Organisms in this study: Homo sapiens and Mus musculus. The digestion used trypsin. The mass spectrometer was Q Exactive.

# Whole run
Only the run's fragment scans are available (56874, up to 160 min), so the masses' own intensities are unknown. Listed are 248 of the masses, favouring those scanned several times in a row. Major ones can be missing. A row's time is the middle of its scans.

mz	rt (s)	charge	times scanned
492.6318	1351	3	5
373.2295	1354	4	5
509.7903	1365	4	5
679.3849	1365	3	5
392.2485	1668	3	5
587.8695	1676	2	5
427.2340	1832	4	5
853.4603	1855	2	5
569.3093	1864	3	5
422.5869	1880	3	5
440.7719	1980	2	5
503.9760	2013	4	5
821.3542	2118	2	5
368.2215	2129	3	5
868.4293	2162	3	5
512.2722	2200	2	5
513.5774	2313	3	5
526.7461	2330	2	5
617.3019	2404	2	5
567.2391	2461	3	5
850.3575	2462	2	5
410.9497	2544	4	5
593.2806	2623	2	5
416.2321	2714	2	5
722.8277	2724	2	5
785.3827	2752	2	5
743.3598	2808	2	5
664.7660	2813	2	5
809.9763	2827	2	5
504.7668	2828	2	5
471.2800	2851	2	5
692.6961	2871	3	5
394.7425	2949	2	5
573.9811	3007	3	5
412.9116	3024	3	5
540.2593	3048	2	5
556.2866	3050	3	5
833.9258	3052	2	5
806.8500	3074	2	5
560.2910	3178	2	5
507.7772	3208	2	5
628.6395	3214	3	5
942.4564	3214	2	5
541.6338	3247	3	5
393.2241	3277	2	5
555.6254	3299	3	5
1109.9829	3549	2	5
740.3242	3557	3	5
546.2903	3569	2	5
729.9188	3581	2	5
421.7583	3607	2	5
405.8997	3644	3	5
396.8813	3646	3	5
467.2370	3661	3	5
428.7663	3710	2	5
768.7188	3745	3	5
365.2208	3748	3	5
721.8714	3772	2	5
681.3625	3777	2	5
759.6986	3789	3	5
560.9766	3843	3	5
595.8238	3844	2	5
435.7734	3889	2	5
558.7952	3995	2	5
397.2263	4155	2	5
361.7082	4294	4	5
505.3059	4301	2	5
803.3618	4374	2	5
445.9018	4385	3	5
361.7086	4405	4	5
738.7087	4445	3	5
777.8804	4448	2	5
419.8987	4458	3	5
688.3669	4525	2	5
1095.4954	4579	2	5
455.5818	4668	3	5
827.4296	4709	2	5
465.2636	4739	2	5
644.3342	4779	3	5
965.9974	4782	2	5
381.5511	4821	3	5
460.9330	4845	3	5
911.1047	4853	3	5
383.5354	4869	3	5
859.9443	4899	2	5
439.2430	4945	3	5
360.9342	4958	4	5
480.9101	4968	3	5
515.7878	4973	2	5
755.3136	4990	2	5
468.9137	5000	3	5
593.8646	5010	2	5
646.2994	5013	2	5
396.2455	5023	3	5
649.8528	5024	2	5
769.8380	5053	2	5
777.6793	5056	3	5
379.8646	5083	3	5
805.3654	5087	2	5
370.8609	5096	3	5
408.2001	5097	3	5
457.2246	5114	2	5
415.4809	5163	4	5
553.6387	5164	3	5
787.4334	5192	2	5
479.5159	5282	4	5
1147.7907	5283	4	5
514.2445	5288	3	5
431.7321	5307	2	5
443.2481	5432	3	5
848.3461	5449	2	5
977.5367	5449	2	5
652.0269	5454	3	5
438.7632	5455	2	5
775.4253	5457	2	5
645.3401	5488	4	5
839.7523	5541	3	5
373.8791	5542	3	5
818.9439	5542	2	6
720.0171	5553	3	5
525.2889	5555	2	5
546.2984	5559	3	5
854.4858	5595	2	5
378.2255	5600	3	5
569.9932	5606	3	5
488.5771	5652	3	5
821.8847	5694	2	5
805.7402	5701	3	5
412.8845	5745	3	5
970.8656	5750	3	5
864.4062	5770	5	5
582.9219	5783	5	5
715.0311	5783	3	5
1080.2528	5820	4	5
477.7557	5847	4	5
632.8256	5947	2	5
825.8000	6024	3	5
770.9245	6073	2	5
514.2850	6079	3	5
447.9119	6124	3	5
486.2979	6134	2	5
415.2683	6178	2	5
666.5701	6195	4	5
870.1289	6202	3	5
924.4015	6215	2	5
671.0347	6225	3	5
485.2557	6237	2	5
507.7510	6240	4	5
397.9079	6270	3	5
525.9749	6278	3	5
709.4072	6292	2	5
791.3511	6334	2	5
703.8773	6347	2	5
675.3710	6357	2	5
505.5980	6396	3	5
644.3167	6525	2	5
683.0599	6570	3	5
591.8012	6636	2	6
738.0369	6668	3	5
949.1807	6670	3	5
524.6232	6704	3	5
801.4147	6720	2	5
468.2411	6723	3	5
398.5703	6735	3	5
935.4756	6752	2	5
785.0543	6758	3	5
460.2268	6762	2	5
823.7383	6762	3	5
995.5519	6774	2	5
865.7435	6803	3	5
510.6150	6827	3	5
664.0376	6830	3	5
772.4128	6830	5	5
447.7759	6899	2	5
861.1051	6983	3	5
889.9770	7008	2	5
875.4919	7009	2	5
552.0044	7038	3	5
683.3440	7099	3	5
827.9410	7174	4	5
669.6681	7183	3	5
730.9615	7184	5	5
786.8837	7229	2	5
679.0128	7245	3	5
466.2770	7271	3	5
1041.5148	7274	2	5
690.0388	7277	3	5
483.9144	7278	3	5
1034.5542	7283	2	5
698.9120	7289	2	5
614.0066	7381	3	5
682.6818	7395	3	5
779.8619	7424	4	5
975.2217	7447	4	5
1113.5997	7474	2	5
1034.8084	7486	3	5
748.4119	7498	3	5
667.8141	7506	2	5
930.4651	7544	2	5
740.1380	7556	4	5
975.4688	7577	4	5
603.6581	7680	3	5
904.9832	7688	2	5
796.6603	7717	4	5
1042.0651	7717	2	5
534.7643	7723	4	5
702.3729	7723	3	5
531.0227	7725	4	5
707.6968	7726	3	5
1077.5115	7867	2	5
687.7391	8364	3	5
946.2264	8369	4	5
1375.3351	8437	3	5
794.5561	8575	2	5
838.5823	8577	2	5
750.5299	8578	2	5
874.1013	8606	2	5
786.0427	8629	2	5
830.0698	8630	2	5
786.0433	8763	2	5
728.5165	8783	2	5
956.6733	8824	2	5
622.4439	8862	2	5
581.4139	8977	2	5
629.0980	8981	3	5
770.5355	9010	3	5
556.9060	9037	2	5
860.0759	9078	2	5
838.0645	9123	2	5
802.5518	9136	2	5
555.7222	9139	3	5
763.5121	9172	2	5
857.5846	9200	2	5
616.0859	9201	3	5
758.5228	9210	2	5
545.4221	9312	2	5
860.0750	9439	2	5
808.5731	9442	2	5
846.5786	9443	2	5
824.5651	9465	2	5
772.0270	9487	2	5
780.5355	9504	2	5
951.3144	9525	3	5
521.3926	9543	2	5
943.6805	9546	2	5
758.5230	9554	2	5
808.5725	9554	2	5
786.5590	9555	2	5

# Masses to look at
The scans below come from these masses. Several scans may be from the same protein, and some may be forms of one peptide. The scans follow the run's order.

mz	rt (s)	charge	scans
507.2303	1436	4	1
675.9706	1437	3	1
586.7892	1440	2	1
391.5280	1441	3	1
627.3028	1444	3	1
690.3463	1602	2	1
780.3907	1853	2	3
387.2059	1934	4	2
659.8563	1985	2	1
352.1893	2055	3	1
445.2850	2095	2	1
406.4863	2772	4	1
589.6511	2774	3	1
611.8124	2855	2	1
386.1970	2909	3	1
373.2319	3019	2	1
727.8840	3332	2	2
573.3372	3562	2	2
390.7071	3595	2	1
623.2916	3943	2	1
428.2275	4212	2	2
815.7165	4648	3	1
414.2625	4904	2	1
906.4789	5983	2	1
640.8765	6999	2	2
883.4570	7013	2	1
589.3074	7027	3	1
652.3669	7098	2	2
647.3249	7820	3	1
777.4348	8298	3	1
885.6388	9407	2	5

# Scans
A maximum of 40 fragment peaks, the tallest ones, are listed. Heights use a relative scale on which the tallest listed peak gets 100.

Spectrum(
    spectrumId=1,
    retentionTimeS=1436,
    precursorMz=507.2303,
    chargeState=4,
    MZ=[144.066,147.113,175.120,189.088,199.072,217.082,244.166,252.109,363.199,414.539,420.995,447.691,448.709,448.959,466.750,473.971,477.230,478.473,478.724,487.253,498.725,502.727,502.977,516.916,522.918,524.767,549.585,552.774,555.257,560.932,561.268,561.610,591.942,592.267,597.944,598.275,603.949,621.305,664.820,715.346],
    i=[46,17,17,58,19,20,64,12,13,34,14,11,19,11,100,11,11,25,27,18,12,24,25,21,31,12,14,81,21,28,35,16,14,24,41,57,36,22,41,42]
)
Peptide: DTENHTSHGDGRQEVTSR, probability 99%
Source protein: MAP/microtubule affinity-regulating kinase 3 (MARK3, P27448)
Assigned peaks: 175.12 (y1+), 363.20 (y3+), 466.75 (y8++), 552.77 (y10++), 621.31 (y11++), 414.54 (y11+++), 664.82 (y12++), 715.35 (y13++), 477.23 (y13+++), 522.92 (y14+++), 560.93 (y15+++), 603.95 (y16+++), 478.47 (y17++++), 217.08 (b2+), 199.07 (b2-H2O+), 189.09 (a2+), 502.73 (parent-H2O++++), 502.98 (parent-NH3++++), 252.11 (internal NH), 478.72 (y17++++ isotope), 561.27 (y15+++ isotope)

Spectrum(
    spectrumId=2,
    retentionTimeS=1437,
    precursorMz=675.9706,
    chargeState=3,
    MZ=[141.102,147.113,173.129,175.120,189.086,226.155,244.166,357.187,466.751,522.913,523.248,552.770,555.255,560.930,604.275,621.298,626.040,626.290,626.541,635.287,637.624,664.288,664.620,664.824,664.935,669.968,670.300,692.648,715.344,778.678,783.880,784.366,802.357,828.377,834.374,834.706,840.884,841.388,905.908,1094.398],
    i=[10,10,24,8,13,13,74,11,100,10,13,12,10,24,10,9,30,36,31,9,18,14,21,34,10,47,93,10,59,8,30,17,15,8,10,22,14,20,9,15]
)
Same neutral mass as scan 1, in a different charge state and at about the same time. The peaks in common include that scan's y1+, y8++, y10++, y11++, y12++, y13++ and y15+++.
Peptide: DTENHTSHGDGRQEVTSR, probability 90%
Source protein: MAP/microtubule affinity-regulating kinase 3 (MARK3, P27448)
Assigned peaks: 175.12 (y1+), 466.75 (y8++), 552.77 (y10++), 621.30 (y11++), 664.82 (y12++), 715.34 (y13++), 783.88 (y14++), 840.88 (y15++), 560.93 (y15+++), 1094.40 (b10+), 189.09 (a2+), 669.97 (parent-H2O+++), 670.30 (parent-NH3+++), 841.39 (y15++ isotope)

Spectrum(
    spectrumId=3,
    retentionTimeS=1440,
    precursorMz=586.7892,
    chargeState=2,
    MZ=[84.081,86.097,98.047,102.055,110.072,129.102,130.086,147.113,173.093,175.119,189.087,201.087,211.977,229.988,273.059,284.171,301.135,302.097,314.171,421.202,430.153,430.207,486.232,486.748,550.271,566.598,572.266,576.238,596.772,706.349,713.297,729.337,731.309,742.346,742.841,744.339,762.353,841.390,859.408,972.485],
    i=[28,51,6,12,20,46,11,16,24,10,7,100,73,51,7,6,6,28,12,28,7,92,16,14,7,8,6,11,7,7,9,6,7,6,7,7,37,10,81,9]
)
Peptide: AELPPDHEHK, probability 99%
Source protein: Synaptojanin-2 (SYNJ2, O15056)
Assigned peaks: 147.11 (y1+), 284.17 (y2+), 550.27 (y4+), 762.35 (y6+), 859.41 (y7+), 430.21 (y7++), 972.49 (y8+), 486.75 (y8++), 201.09 (b2+), 314.17 (b3+), 129.10 (y1-H2O+), 130.09 (y1-NH3+), 744.34 (y6-H2O+), 841.39 (y7-H2O+), 421.20 (y7-H2O++), 742.35 (b7-H2O+), 173.09 (a2+), 576.24 (internal PPDHE), 713.30 (internal PPDHEH), 84.08 (imm. K-NH3), 86.10 (imm. L/I), 102.06 (imm. E), 110.07 (imm. H)

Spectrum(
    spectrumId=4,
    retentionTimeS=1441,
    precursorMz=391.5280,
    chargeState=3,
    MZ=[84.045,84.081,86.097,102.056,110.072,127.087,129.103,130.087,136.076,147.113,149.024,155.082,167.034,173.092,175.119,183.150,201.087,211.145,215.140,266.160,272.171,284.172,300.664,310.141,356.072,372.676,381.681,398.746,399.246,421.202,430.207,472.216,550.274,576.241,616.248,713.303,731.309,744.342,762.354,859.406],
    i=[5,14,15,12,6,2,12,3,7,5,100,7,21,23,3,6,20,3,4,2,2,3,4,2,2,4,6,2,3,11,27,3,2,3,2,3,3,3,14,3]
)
Same neutral mass as scan 3, at another charge and at about the same time. Shared peaks include scan 3's b2+, y1+, y2+, y4+, y6+, y7+ and y7++.
Peptide: AELPPDHEHK, probability 99%
Source protein: Synaptojanin-2 (SYNJ2, O15056)
Assigned peaks: 147.11 (y1+), 284.17 (y2+), 550.27 (y4+), 762.35 (y6+), 381.68 (y6++), 859.41 (y7+), 430.21 (y7++), 201.09 (b2+), 129.10 (y1-H2O+), 130.09 (y1-NH3+), 266.16 (y2-H2O+), 744.34 (y6-H2O+), 372.68 (y6-H2O++), 421.20 (y7-H2O++), 173.09 (a2+), 310.14 (internal PPD), 576.24 (internal PPDHE), 616.25 (internal PDHEH), 713.30 (internal PPDHEH), 84.05 (imm. E-H2O), 84.08 (imm. K-NH3), 86.10 (imm. L/I), 102.06 (imm. E), 110.07 (imm. H)

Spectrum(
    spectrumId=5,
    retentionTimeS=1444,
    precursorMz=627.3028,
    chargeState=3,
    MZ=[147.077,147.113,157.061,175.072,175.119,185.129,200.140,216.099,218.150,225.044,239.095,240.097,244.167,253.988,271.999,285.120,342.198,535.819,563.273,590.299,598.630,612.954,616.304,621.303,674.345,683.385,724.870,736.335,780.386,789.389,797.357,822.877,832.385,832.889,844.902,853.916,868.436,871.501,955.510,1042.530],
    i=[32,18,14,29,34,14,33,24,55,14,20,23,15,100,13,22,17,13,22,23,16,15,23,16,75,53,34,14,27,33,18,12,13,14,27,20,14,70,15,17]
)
Peptide: SSQETPAHSSGQPPRDAK, probability 99%
Source protein: SWI/SNF-related matrix-associated actin-dependent regulator of chromatin subfamily A-like protein 1 (SMARCAL1, Q9NZC9)
Assigned peaks: 147.11 (y1+), 218.15 (y2+), 683.39 (y6+), 342.20 (y6++), 1042.53 (y10+), 590.30 (y11++), 674.35 (y13++), 724.87 (y14++), 789.39 (y15++), 175.07 (b2+), 200.14 (y2-H2O+), 780.39 (y15-H2O++), 844.90 (y16-NH3++), 157.06 (b2-H2O+), 285.12 (b3-H2O+), 822.88 (b16-H2O++), 147.08 (a2+), 621.30 (parent-H2O+++), 216.10 (internal SQ)

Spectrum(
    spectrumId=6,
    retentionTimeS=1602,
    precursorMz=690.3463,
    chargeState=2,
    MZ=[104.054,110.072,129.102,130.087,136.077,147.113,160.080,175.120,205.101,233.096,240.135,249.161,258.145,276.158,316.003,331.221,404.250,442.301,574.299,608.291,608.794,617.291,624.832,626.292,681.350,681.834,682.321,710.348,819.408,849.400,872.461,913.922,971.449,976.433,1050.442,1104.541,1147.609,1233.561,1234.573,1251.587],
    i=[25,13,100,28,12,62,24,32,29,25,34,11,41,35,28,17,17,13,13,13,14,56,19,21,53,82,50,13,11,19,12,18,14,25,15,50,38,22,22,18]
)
Peptide: MTSIEREEKEK, probability 99%
Source protein: Nucleosome-remodeling factor subunit BPTF (BPTF, Q12830)
Assigned peaks: 147.11 (y1+), 276.16 (y2+), 404.25 (y3+), 1147.61 (y9+), 574.30 (y9++), 624.83 (y10++), 233.10 (b2+), 976.43 (b8+), 1104.54 (b9+), 1233.56 (b10+), 617.29 (b10++), 129.10 (y1-H2O+), 130.09 (y1-NH3+), 258.15 (y2-H2O+), 608.29 (b10-H2O++), 205.10 (a2+), 681.35 (parent-H2O++), 681.83 (parent-NH3++), 104.05 (imm. M), 608.79 (b10-H2O++ isotope), 1234.57 (b10+ isotope)

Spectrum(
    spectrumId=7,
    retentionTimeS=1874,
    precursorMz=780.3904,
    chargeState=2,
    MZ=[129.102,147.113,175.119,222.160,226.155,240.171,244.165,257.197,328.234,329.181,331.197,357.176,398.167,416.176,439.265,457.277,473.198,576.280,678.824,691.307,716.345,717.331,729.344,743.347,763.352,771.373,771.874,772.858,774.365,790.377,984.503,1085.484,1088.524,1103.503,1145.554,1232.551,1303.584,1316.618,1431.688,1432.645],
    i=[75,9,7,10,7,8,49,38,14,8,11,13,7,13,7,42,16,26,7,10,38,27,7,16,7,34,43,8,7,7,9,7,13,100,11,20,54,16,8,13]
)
Peptide: KKAEPSEVDMNSPK, probability 99%
Source protein: Nucleolar RNA helicase 2 (DDX21, Q9NR30)
Assigned peaks: 147.11 (y1+), 244.17 (y2+), 331.20 (y3+), 576.28 (y5+), 691.31 (y6+), 790.38 (y7+), 1103.50 (y10+), 1232.55 (y11+), 1303.58 (y12+), 1431.69 (y13+), 716.35 (y13++), 257.20 (b2+), 328.23 (b3+), 457.28 (b4+), 984.50 (b9+), 1316.62 (b12+), 129.10 (y1-H2O+), 226.16 (y2-H2O+), 1085.48 (y10-H2O+), 240.17 (b2-NH3+), 439.27 (b4-H2O+), 771.87 (parent-NH3++), 329.18 (internal KAE)

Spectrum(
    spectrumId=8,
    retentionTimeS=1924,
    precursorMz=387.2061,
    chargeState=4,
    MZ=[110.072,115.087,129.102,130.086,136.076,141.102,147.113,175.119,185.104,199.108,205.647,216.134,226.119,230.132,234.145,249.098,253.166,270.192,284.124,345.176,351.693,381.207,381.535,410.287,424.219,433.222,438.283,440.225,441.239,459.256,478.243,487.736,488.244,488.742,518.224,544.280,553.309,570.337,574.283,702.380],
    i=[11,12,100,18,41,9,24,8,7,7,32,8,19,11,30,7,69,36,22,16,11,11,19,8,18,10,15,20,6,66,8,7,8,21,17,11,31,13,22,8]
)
Peptide: none found

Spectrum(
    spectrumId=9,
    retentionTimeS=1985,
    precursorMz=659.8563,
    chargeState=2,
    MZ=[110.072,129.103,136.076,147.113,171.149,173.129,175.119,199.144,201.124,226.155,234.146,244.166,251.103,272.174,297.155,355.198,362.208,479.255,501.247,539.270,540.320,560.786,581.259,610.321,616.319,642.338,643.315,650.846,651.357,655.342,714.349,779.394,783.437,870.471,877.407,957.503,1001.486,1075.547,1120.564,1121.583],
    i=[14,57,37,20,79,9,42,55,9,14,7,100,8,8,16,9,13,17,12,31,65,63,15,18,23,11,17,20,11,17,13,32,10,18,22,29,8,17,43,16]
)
Peptide: VVYSSKDPAQPK, probability 99%
Source protein: Multidrug resistance-associated protein 1 (ABCC1, P33527)
Assigned peaks: 147.11 (y1+), 244.17 (y2+), 540.32 (y5+), 655.34 (y6+), 783.44 (y7+), 870.47 (y8+), 957.50 (y9+), 479.26 (y9++), 1120.56 (y10+), 560.79 (y10++), 610.32 (y11++), 199.14 (b2+), 362.21 (b3+), 779.39 (b7+), 1075.55 (b10+), 129.10 (y1-H2O+), 226.16 (y2-H2O+), 355.20 (y3-NH3+), 171.15 (a2+), 650.85 (parent-H2O++), 251.10 (internal YS), 297.16 (internal PAQ), 136.08 (imm. Y)

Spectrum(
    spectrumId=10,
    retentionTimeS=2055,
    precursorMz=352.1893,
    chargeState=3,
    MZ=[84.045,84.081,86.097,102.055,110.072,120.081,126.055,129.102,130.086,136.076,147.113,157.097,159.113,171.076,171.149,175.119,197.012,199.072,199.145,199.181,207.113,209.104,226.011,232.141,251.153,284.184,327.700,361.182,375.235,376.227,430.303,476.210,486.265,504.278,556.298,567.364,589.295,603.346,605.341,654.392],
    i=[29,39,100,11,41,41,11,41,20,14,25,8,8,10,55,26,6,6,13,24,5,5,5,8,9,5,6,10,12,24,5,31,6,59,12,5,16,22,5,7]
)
Peptide: ESSPSHGLLK, probability 99%
Source protein: Deubiquitinating protein VCPIP1 (VCPIP1, Q96JH7)
Assigned peaks: 147.11 (y1+), 430.30 (y4+), 567.36 (y5+), 284.18 (y5++), 654.39 (y6+), 327.70 (y6++), 376.23 (y7++), 251.15 (y7+++), 129.10 (y1-H2O+), 130.09 (y1-NH3+), 199.07 (b2-H2O+), 102.06 (a1+), 605.34 (internal PSHGLL), 84.05 (imm. E-H2O), 84.08 (imm. K-NH3), 86.10 (imm. L/I), 110.07 (imm. H)

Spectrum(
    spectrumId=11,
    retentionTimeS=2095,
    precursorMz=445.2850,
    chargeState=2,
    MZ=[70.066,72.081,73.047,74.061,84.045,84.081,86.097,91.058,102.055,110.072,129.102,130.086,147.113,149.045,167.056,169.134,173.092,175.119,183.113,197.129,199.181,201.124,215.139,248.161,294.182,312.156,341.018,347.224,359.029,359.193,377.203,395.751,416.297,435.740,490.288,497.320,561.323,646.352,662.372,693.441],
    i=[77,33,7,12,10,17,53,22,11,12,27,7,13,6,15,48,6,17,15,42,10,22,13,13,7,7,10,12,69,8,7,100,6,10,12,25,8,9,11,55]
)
Peptide: VPPVPKPR, probability 99%
Source protein: Synaptojanin-2 (SYNJ2, O15056)
Assigned peaks: 175.12 (y1+), 497.32 (y4+), 693.44 (y6+), 347.22 (y6++), 395.75 (y7++), 197.13 (b2+), 294.18 (b3+), 169.13 (a2+), 70.07 (imm. P), 72.08 (imm. V), 84.08 (imm. K-NH3)
Further peaks fit a co-eluting peptide: EVTAIETK (2+, m/z 445.75): 147.11 (y1+), 248.16 (y2+), 377.20 (y3+), 490.29 (y4+), 561.32 (y5+), 662.37 (y6+)

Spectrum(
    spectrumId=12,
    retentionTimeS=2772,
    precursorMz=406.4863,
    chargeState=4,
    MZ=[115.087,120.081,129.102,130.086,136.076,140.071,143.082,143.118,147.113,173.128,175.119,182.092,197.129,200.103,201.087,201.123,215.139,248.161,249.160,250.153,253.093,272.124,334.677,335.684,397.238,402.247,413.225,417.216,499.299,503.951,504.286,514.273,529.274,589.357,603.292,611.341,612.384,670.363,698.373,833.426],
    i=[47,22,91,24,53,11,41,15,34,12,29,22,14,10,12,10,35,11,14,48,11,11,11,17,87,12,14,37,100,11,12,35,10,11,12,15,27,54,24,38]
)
Peptide: IKDHIQNGKLDLTK, probability 45%; or IKDHLQNGKLDLTK, probability 45%
These differ only by I and L, which have the same mass.
Source protein: Nucleolar RNA helicase 2 (DDX21, Q9NR30)
Assigned peaks for the first candidate: 147.11 (y1+), 248.16 (y2+), 589.36 (y5+), 503.95 (y13+++), 129.10 (y1-H2O+), 130.09 (y1-NH3+), 504.29 (y13+++ isotope)
Further peaks fit a co-eluting peptide: AAEIYGVTHTR (3+, m/z 406.55): 143.08 (b2+), 175.12 (y1+), 272.12 (b3+), 413.23 (y3+), 514.27 (y4+), 670.36 (y6+), 833.43 (y7+)

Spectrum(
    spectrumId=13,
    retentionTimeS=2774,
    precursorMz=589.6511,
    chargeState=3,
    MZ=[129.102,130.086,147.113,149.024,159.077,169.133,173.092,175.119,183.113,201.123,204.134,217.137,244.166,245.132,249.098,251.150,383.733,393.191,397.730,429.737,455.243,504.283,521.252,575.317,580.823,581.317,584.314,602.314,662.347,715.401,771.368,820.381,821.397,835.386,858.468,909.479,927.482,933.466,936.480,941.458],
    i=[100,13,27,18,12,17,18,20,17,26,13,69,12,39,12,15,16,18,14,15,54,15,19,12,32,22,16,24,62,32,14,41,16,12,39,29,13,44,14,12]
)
Peptide: SPKRDPIDPVSAGASAAK, probability 90%
Source protein: Synaptojanin-2 (SYNJ2, O15056)
Assigned peaks: 147.11 (y1+), 504.28 (y6+), 575.32 (y7+), 662.35 (y8+), 858.47 (y10+), 429.74 (y10++), 584.31 (b5+), 397.73 (b7++), 909.48 (b8+), 455.24 (b8++), 129.10 (y1-H2O+), 130.09 (y1-NH3+), 201.12 (y2-NH3+)

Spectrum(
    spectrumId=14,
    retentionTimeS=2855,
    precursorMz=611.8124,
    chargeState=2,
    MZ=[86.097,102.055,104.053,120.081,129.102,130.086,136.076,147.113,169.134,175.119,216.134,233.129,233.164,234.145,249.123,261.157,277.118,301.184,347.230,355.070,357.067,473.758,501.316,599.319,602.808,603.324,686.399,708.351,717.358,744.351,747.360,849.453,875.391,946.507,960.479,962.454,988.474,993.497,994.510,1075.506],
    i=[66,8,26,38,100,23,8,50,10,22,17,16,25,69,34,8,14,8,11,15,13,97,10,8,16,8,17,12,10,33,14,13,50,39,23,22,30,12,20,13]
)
Peptide: LRDTEEMLSK isolated at M+1, probability 85%
Source protein: Charged multivesicular body protein 4b (CHMP4B, Q9H444)
Assigned peaks: 147.11 (y1+), 234.15 (y2+), 347.23 (y3+), 744.35 (b6+), 875.39 (b7+), 988.47 (b8+), 1075.51 (b9+), 129.10 (y1-H2O+), 130.09 (y1-NH3+), 216.13 (y2-H2O+), 960.48 (a8+), 86.10 (imm. L/I), 102.06 (imm. E), 104.05 (imm. M)

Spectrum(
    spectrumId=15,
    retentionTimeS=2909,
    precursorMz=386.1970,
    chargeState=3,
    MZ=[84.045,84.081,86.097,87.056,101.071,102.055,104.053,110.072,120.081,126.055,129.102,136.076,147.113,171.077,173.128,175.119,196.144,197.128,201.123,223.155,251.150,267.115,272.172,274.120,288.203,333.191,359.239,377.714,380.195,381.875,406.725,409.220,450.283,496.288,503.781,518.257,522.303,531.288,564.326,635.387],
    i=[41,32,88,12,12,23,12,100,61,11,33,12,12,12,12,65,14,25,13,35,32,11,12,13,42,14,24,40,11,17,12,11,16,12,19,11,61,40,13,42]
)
Peptide: QSEFTNFKR, probability 99%
Source protein: Synaptojanin-2 (SYNJ2, O15056)
Assigned peaks: 175.12 (y1+), 450.28 (y3+), 564.33 (y4+), 333.19 (y5++), 406.73 (y6++), 101.07 (a1+), 380.20 (parent-H2O+++), 84.05 (imm. E-H2O), 84.08 (imm. K-NH3), 87.06 (imm. N), 102.06 (imm. E), 120.08 (imm. F)

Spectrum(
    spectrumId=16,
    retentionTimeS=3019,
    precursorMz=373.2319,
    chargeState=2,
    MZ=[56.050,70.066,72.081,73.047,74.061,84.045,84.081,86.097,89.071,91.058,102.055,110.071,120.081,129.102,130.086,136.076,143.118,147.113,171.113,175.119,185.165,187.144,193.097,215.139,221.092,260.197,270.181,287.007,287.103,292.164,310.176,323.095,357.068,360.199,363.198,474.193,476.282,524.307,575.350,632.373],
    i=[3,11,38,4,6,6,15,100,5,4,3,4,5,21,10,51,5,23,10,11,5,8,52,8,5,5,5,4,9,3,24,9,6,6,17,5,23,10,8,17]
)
Peptide: LGVLTSR, probability 95%
Source protein: DDB1- and CUL4-associated factor 13 (DCAF13, Q9NV06) (or a close relative)
Assigned peaks: 175.12 (y1+), 363.20 (y3+), 476.28 (y4+), 575.35 (y5+), 632.37 (y6+), 171.11 (b2+), 270.18 (b3+), 143.12 (a2+), 187.14 (internal LT-CO), 215.14 (internal LT), 72.08 (imm. V), 74.06 (imm. T), 86.10 (imm. L/I)

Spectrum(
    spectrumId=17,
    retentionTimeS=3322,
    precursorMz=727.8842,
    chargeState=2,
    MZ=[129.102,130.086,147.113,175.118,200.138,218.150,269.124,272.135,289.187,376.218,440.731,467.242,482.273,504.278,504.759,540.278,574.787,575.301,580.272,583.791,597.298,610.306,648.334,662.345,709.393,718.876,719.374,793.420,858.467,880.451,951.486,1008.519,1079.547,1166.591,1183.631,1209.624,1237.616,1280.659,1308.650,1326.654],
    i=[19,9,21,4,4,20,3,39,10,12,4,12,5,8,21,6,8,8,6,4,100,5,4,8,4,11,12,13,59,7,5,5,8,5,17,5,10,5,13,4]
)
Compared with scan 13, the neutral mass is about 312.18 Da lighter. Shared peaks include scan 13's y1+, y6+, y8+ and y10+. Shifted by that mass: that scan's b5+ to 272.14 (b2+ here), b8+ to 597.30 (b5+ here).
Peptide: RDPIDPVSAGASAAK, probability 99%
Source protein: Synaptojanin-2 (SYNJ2, O15056)
Assigned peaks: 147.11 (y1+), 218.15 (y2+), 289.19 (y3+), 376.22 (y4+), 504.28 (y6+), 662.35 (y8+), 858.47 (y10+), 1183.63 (y13+), 272.14 (b2+), 482.27 (b4+), 597.30 (b5+), 793.42 (b7+), 880.45 (b8+), 440.73 (b8++), 951.49 (b9+), 1008.52 (b10+), 504.76 (b10++), 1079.55 (b11+), 540.28 (b11++), 583.79 (b12++), 1237.62 (b13+), 1308.65 (b14+), 129.10 (y1-H2O+), 130.09 (y1-NH3+), 200.14 (y2-H2O+), 580.27 (b5-NH3+), 467.24 (b9-H2O++), 574.79 (b12-H2O++), 610.31 (b13-H2O++), 1209.62 (a13+), 1280.66 (a14+), 718.88 (parent-H2O++), 719.37 (parent-NH3++)

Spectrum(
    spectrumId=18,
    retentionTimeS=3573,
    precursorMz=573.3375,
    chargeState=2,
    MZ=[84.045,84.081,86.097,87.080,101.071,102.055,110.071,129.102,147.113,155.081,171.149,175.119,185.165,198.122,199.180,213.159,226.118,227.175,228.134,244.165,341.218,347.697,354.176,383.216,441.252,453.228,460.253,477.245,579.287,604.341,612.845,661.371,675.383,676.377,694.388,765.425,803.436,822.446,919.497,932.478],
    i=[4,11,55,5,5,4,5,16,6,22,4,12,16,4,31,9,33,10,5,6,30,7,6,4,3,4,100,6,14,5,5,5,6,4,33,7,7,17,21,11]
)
Peptide: LLPGAPQQPPK, probability 99%
Source protein: Synaptojanin-2 (SYNJ2, O15056)
Assigned peaks: 147.11 (y1+), 244.17 (y2+), 341.22 (y3+), 694.39 (y6+), 347.70 (y6++), 765.43 (y7+), 383.22 (y7++), 822.45 (y8+), 919.50 (y9+), 460.25 (y9++), 227.18 (b2+), 129.10 (y1-H2O+), 199.18 (a2+), 155.08 (internal PG), 198.12 (internal PQ-CO), 226.12 (internal PQ), 354.18 (internal PQQ), 579.29 (internal PGAPQQ), 84.05 (imm. Q-NH3), 84.08 (imm. K-NH3), 86.10 (imm. L/I), 101.07 (imm. Q)

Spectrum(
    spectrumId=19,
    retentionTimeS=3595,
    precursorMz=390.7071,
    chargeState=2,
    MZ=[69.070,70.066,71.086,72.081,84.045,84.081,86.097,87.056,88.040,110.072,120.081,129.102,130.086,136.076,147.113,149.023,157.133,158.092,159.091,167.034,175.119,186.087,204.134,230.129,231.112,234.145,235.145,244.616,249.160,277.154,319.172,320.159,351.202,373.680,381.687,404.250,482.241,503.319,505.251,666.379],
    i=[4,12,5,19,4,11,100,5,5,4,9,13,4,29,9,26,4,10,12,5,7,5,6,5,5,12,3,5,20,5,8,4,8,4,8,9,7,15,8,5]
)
Peptide: NAIMFGK, probability 99%
Source protein: FACT complex subunit SPT16 (SUPT16H, Q9Y5B9)
Assigned peaks: 147.11 (y1+), 204.13 (y2+), 351.20 (y3+), 482.24 (y4+), 186.09 (b2+), 129.10 (y1-H2O+), 130.09 (y1-NH3+), 87.06 (a1+), 158.09 (a2+), 84.08 (imm. K-NH3), 86.10 (imm. L/I), 120.08 (imm. F)

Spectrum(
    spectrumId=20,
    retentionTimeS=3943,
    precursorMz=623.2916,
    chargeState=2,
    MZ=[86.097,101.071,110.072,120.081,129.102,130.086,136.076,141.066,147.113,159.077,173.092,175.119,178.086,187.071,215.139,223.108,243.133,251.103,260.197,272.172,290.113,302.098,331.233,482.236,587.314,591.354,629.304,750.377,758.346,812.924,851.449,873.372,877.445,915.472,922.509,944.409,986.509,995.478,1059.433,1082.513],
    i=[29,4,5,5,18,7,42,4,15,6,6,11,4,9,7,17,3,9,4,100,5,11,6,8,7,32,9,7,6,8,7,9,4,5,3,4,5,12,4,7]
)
Peptide: YSGSTYLSDPR, probability 99%
Source protein: PMS1 protein homolog 1 (PMS1, P54277)
Assigned peaks: 175.12 (y1+), 272.17 (y2+), 587.31 (y5+), 750.38 (y6+), 995.48 (y9+), 1082.51 (y10+), 251.10 (b2+), 290.11 (b3-H2O+), 223.11 (a2+), 86.10 (imm. L/I), 136.08 (imm. Y)
Further peaks fit a co-eluting peptide: ADDADEFGYSR (2+, m/z 623.25): 187.07 (b2+), 302.10 (b3+), 482.24 (y4+), 629.30 (y5+), 758.35 (y6+), 873.37 (y7+), 944.41 (y8+), 1059.43 (y9+)

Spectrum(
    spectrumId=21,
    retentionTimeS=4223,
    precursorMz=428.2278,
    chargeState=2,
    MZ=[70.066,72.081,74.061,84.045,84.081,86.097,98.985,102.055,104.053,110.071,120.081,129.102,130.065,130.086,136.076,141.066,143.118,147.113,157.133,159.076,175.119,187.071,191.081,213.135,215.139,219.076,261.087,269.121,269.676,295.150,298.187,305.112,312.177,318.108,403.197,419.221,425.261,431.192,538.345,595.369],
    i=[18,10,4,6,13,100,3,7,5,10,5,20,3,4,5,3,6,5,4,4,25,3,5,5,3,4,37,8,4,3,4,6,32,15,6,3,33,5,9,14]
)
Peptide: ELGMHLR, probability 50%
Source protein: Cell death regulator Aven (Aven, Q9D9K3, Mus musculus), if the peptide is right
Assigned peaks: 175.12 (y1+), 425.26 (y3+), 431.19 (b4+), 102.06 (a1+), 215.14 (a2+), 419.22 (parent-H2O++), 84.05 (imm. E-H2O), 86.10 (imm. L/I), 104.05 (imm. M), 110.07 (imm. H)

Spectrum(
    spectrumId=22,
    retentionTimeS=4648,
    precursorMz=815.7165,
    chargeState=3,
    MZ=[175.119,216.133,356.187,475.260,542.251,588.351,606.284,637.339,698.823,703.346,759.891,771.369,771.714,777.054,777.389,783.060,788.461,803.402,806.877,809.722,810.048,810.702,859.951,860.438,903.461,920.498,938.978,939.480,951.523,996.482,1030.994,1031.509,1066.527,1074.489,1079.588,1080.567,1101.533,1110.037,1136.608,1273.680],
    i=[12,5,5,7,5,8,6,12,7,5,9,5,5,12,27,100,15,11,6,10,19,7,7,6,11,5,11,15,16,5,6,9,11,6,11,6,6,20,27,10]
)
Peptide: KSAS(+79.97)DASISSGTHGQYSILQTAR, probability 95%
Source protein: Synaptojanin-2 (SYNJ2, O15056)
Assigned peaks: 175.12 (y1+), 475.26 (y4+), 588.35 (y5+), 788.46 (y7+), 951.52 (y8+), 1079.59 (y9+), 1136.61 (y10+), 1273.68 (y11+), 637.34 (y11++), 759.89 (y14++), 803.40 (y15++), 859.95 (y16++), 903.46 (y17++), 938.98 (y18++), 996.48 (y19++), 216.13 (b2+), 1030.99 (y20-H3PO4++), 1066.53 (y21-H3PO4++), 1110.04 (y22-H3PO4++), 356.19 (b4-H3PO4+), 542.25 (b6-H3PO4+), 1074.49 (b12-H3PO4+), 606.28 (b13-H3PO4++), 698.82 (b15-H3PO4++), 783.06 (parent-H3PO4+++), 809.72 (parent-H2O+++), 810.05 (parent-NH3+++), 939.48 (y18++ isotope)

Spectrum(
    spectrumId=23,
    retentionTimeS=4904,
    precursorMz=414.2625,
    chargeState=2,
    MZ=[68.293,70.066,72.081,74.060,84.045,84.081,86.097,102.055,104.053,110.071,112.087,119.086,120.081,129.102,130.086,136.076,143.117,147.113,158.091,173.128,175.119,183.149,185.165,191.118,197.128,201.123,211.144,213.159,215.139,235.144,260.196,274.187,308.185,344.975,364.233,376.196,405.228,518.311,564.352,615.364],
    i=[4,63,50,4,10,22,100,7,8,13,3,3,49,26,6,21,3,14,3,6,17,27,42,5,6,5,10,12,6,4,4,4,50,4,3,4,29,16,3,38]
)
Peptide: VLPIMVR, probability 98%
Source protein: Ral GTPase-activating protein subunit alpha-1 (RALGAPA1, Q6GYQ0)
Assigned peaks: 175.12 (y1+), 274.19 (y2+), 405.23 (y3+), 518.31 (y4+), 615.36 (y5+), 308.19 (y5++), 213.16 (b2+), 158.09 (y1-NH3+), 185.17 (a2+), 183.15 (internal LP-CO), 211.14 (internal LP), 70.07 (imm. P), 72.08 (imm. V), 86.10 (imm. L/I), 104.05 (imm. M), 112.09 (imm. R-NH3)

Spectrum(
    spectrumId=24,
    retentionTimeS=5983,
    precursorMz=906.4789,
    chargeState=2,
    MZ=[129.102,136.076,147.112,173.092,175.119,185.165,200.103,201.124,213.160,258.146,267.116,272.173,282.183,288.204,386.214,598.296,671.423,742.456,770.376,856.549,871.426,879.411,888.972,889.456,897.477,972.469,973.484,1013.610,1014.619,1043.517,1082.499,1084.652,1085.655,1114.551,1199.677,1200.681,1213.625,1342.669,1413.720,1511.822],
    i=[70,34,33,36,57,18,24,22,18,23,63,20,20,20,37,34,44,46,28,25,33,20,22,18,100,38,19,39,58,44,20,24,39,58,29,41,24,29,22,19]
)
Peptide: VLSVAEVAATTATPDGGPR, probability 99%
Source protein: N-alpha-acetyltransferase 30 (NAA30, Q147X3)
Assigned peaks: 175.12 (y1+), 272.17 (y2+), 386.21 (y4+), 598.30 (y6+), 770.38 (y8+), 871.43 (y9+), 972.47 (y10+), 1043.52 (y11+), 1114.55 (y12+), 1213.63 (y13+), 1342.67 (y14+), 1413.72 (y15+), 213.16 (b2+), 282.18 (b3-H2O+), 185.17 (a2+), 897.48 (parent-H2O++), 173.09 (internal AT), 201.12 (internal LS), 258.15 (internal SVA)

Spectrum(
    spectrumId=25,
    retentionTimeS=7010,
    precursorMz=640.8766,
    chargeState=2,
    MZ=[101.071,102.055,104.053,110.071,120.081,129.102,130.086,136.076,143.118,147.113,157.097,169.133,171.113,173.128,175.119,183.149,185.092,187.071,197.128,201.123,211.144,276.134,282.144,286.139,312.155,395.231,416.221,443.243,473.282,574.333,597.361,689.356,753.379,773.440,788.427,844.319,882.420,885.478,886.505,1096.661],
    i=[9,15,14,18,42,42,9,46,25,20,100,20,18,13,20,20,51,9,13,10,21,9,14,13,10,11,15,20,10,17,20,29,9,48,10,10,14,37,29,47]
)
Peptide: SPPILPTLDSLK, probability 99%
Source protein: Poly(A) RNA polymerase, mitochondrial (MTPAP, Q9NVV4)
Assigned peaks: 147.11 (y1+), 773.44 (y7+), 1096.66 (y10+), 597.36 (y11++), 185.09 (b2+), 282.14 (b3+), 395.23 (b4+), 129.10 (y1-H2O+), 130.09 (y1-NH3+), 157.10 (a2+)

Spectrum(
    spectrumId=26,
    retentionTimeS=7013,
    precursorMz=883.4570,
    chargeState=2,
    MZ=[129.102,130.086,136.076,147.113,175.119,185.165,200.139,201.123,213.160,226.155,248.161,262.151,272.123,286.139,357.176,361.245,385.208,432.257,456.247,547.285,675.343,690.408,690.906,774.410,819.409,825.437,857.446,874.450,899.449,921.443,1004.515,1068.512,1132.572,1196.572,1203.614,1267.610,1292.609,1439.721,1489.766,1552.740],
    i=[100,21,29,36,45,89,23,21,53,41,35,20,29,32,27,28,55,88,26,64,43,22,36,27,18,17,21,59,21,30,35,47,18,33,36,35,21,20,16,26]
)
Peptide: KPTFMDEEVQSILTK, probability 90%
Source protein: Small ribosomal subunit protein mS22 (MRPS22, P82650)
Assigned peaks: 147.11 (y1+), 248.16 (y2+), 361.25 (y3+), 1439.72 (y12+), 819.41 (y14++), 226.16 (b2+), 129.10 (y1-H2O+), 130.09 (y1-NH3+), 874.45 (parent-H2O++)

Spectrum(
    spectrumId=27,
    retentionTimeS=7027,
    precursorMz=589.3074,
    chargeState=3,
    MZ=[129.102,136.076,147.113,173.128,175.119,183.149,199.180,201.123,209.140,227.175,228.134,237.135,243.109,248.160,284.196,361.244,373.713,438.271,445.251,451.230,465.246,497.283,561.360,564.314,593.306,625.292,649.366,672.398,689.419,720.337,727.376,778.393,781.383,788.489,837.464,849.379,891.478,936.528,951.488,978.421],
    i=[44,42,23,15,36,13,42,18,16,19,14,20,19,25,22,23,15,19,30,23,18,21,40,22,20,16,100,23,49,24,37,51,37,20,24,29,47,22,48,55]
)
Same neutral mass as scan 26, at another charge and at about the same time. Recurring here: scan 26's y1+, y2+ and y3+.
Peptide: KPTFMDEEVQSILTK, probability 99%
Source protein: Small ribosomal subunit protein mS22 (MRPS22, P82650)
Assigned peaks: 147.11 (y1+), 248.16 (y2+), 361.24 (y3+), 561.36 (y5+), 689.42 (y6+), 788.49 (y7+), 720.34 (b6+), 849.38 (b7+), 978.42 (b8+), 129.10 (y1-H2O+), 672.40 (y6-NH3+)

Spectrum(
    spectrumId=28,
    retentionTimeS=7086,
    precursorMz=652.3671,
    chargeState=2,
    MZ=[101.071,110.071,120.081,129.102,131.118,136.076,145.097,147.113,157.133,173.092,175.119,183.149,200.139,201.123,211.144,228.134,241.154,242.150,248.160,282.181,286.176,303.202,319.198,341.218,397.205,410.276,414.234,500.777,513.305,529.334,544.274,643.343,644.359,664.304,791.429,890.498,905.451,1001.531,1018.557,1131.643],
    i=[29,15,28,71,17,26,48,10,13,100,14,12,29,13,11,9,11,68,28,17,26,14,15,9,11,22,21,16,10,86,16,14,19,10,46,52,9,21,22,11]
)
Peptide: TALQVFDPLAKT, probability 99%
Source protein: Synaptojanin-2 (SYNJ2, O15056)
Assigned peaks: 248.16 (y2+), 319.20 (y3+), 529.33 (y5+), 644.36 (y6+), 791.43 (y7+), 890.50 (y8+), 1018.56 (y9+), 1131.64 (y10+), 173.09 (b2+), 286.18 (b3+), 414.23 (b4+), 513.31 (b5+), 1001.53 (y9-NH3+), 500.78 (y9-H2O++), 397.21 (b4-NH3+), 643.34 (b6-NH3+), 145.10 (a2+), 183.15 (internal PL-CO), 200.14 (internal AK), 211.14 (internal PL), 228.13 (internal QV), 242.15 (internal LQ), 282.18 (internal PLA), 341.22 (internal LQV), 410.28 (internal PLAK), 101.07 (imm. Q), 120.08 (imm. F)

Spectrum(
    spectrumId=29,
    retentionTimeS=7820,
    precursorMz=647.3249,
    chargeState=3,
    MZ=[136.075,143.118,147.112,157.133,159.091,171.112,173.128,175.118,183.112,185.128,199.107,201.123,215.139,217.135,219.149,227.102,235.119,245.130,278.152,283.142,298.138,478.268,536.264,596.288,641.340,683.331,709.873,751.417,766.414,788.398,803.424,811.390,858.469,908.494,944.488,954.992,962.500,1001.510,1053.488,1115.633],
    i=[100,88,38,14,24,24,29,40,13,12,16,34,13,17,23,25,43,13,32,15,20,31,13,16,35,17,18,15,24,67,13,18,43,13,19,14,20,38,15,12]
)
Peptide: GLPHMFQQGGVFYSIMK, probability 99%
Source protein: Deubiquitinating protein VCPIP1 (VCPIP1, Q96JH7)
Assigned peaks: 147.11 (y1+), 278.15 (y2+), 478.27 (y4+), 788.40 (y6+), 944.49 (y8+), 1001.51 (y9+), 171.11 (b2+), 536.26 (b5+), 683.33 (b6+), 811.39 (b7+), 1053.49 (b10+), 143.12 (a2+), 173.13 (internal SI-CO), 183.11 (internal SI-H2O), 201.12 (internal SI), 217.14 (internal IM-CO), 235.12 (internal PH), 245.13 (internal IM), 136.08 (imm. Y)

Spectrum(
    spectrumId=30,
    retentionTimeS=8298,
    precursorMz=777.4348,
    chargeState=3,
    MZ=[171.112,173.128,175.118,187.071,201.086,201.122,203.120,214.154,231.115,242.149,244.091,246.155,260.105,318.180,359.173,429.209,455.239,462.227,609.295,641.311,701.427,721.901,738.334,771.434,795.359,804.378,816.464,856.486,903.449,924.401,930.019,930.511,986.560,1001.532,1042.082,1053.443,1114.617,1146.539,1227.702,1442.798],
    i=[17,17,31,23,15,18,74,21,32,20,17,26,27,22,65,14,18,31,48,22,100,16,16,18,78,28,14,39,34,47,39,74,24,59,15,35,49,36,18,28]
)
Peptide: VMQLFGLVNTLLANDPTSLRK, probability 99%
Source protein: Serine/threonine-protein kinase mTOR (MTOR, P42345)
Assigned peaks: 701.43 (y6+), 1001.53 (y9+), 1114.62 (y10+), 1227.70 (y11+), 1442.80 (y13+), 721.90 (y13++), 771.43 (y14++), 856.49 (y16++), 930.02 (y17++), 986.56 (y18++), 231.12 (b2+), 359.17 (b3+), 1042.08 (y19-NH3++), 203.12 (a2+), 171.11 (internal GL), 173.13 (internal SL-CO), 201.12 (internal SL), 214.15 (internal QL-CO), 242.15 (internal QL), 260.11 (internal MQ), 318.18 (internal LFG)

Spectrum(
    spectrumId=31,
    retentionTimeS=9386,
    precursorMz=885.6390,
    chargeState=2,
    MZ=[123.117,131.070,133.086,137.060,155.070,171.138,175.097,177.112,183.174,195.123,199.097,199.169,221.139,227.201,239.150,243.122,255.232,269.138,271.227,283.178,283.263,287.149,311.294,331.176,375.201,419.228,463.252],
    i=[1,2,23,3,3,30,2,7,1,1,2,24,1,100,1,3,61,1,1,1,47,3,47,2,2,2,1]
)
Peptide: not identified

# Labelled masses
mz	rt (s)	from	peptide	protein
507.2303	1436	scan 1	DTENHTSHGDGRQEVTSR	MARK3
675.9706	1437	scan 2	DTENHTSHGDGRQEVTSR	MARK3
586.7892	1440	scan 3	AELPPDHEHK	SYNJ2
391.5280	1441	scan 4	AELPPDHEHK	SYNJ2
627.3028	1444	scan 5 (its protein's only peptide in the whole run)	SSQETPAHSSGQPPRDAK	SMARCAL1 (rests on one peptide)
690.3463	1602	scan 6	MTSIEREEKEK	BPTF
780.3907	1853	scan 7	KKAEPSEVDMNSPK	DDX21
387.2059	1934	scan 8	not assigned	-
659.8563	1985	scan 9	VVYSSKDPAQPK	ABCC1
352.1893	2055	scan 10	ESSPSHGLLK	VCPIP1
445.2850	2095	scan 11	VPPVPKPR	SYNJ2
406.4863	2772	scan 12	IKDHIQNGKLDLTK (I or L uncertain)	DDX21
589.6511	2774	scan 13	SPKRDPIDPVSAGASAAK	SYNJ2
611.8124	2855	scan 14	LRDTEEMLSK isolated at M+1	CHMP4B
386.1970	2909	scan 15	QSEFTNFKR	SYNJ2
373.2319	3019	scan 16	LGVLTSR	DCAF13 (or a close relative)
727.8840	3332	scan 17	RDPIDPVSAGASAAK	SYNJ2
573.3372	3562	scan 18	LLPGAPQQPPK	SYNJ2
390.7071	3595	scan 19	NAIMFGK	SUPT16H
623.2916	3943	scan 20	YSGSTYLSDPR	PMS1
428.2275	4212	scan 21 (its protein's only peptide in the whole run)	ELGMHLR (uncertain)	Aven, if the peptide is right (rests on one peptide)
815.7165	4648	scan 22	KSAS(+79.97)DASISSGTHGQYSILQTAR	SYNJ2
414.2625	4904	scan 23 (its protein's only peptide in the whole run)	VLPIMVR	RALGAPA1 (rests on one peptide)
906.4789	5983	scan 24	VLSVAEVAATTATPDGGPR	NAA30
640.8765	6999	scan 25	SPPILPTLDSLK	MTPAP
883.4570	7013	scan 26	KPTFMDEEVQSILTK	MRPS22
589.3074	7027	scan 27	KPTFMDEEVQSILTK	MRPS22
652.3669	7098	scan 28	TALQVFDPLAKT	SYNJ2
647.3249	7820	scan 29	GLPHMFQQGGVFYSIMK	VCPIP1
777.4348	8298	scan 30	VMQLFGLVNTLLANDPTSLRK	MTOR
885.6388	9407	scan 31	not assigned	-

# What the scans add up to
- Scans 3, 4, 11, 13, 15, 17, 18, 22 and 28: 8 peptides of Synaptojanin-2 (SYNJ2, O15056). These scans cover residues 521-529, 1121-1154, 1283-1290, 1443-1470 and 1485-1496 of its 1496 residues.
- Scans 7 and 12: 2 peptides of Nucleolar RNA helicase 2 (DDX21, Q9NR30). These scans cover residues 60-73 and 319-332 of its 783 residues.
- Scans 10 and 29: 2 peptides of Deubiquitinating protein VCPIP1 (VCPIP1, Q96JH7). These scans cover residues 913-929 and 996-1005 of its 1222 residues.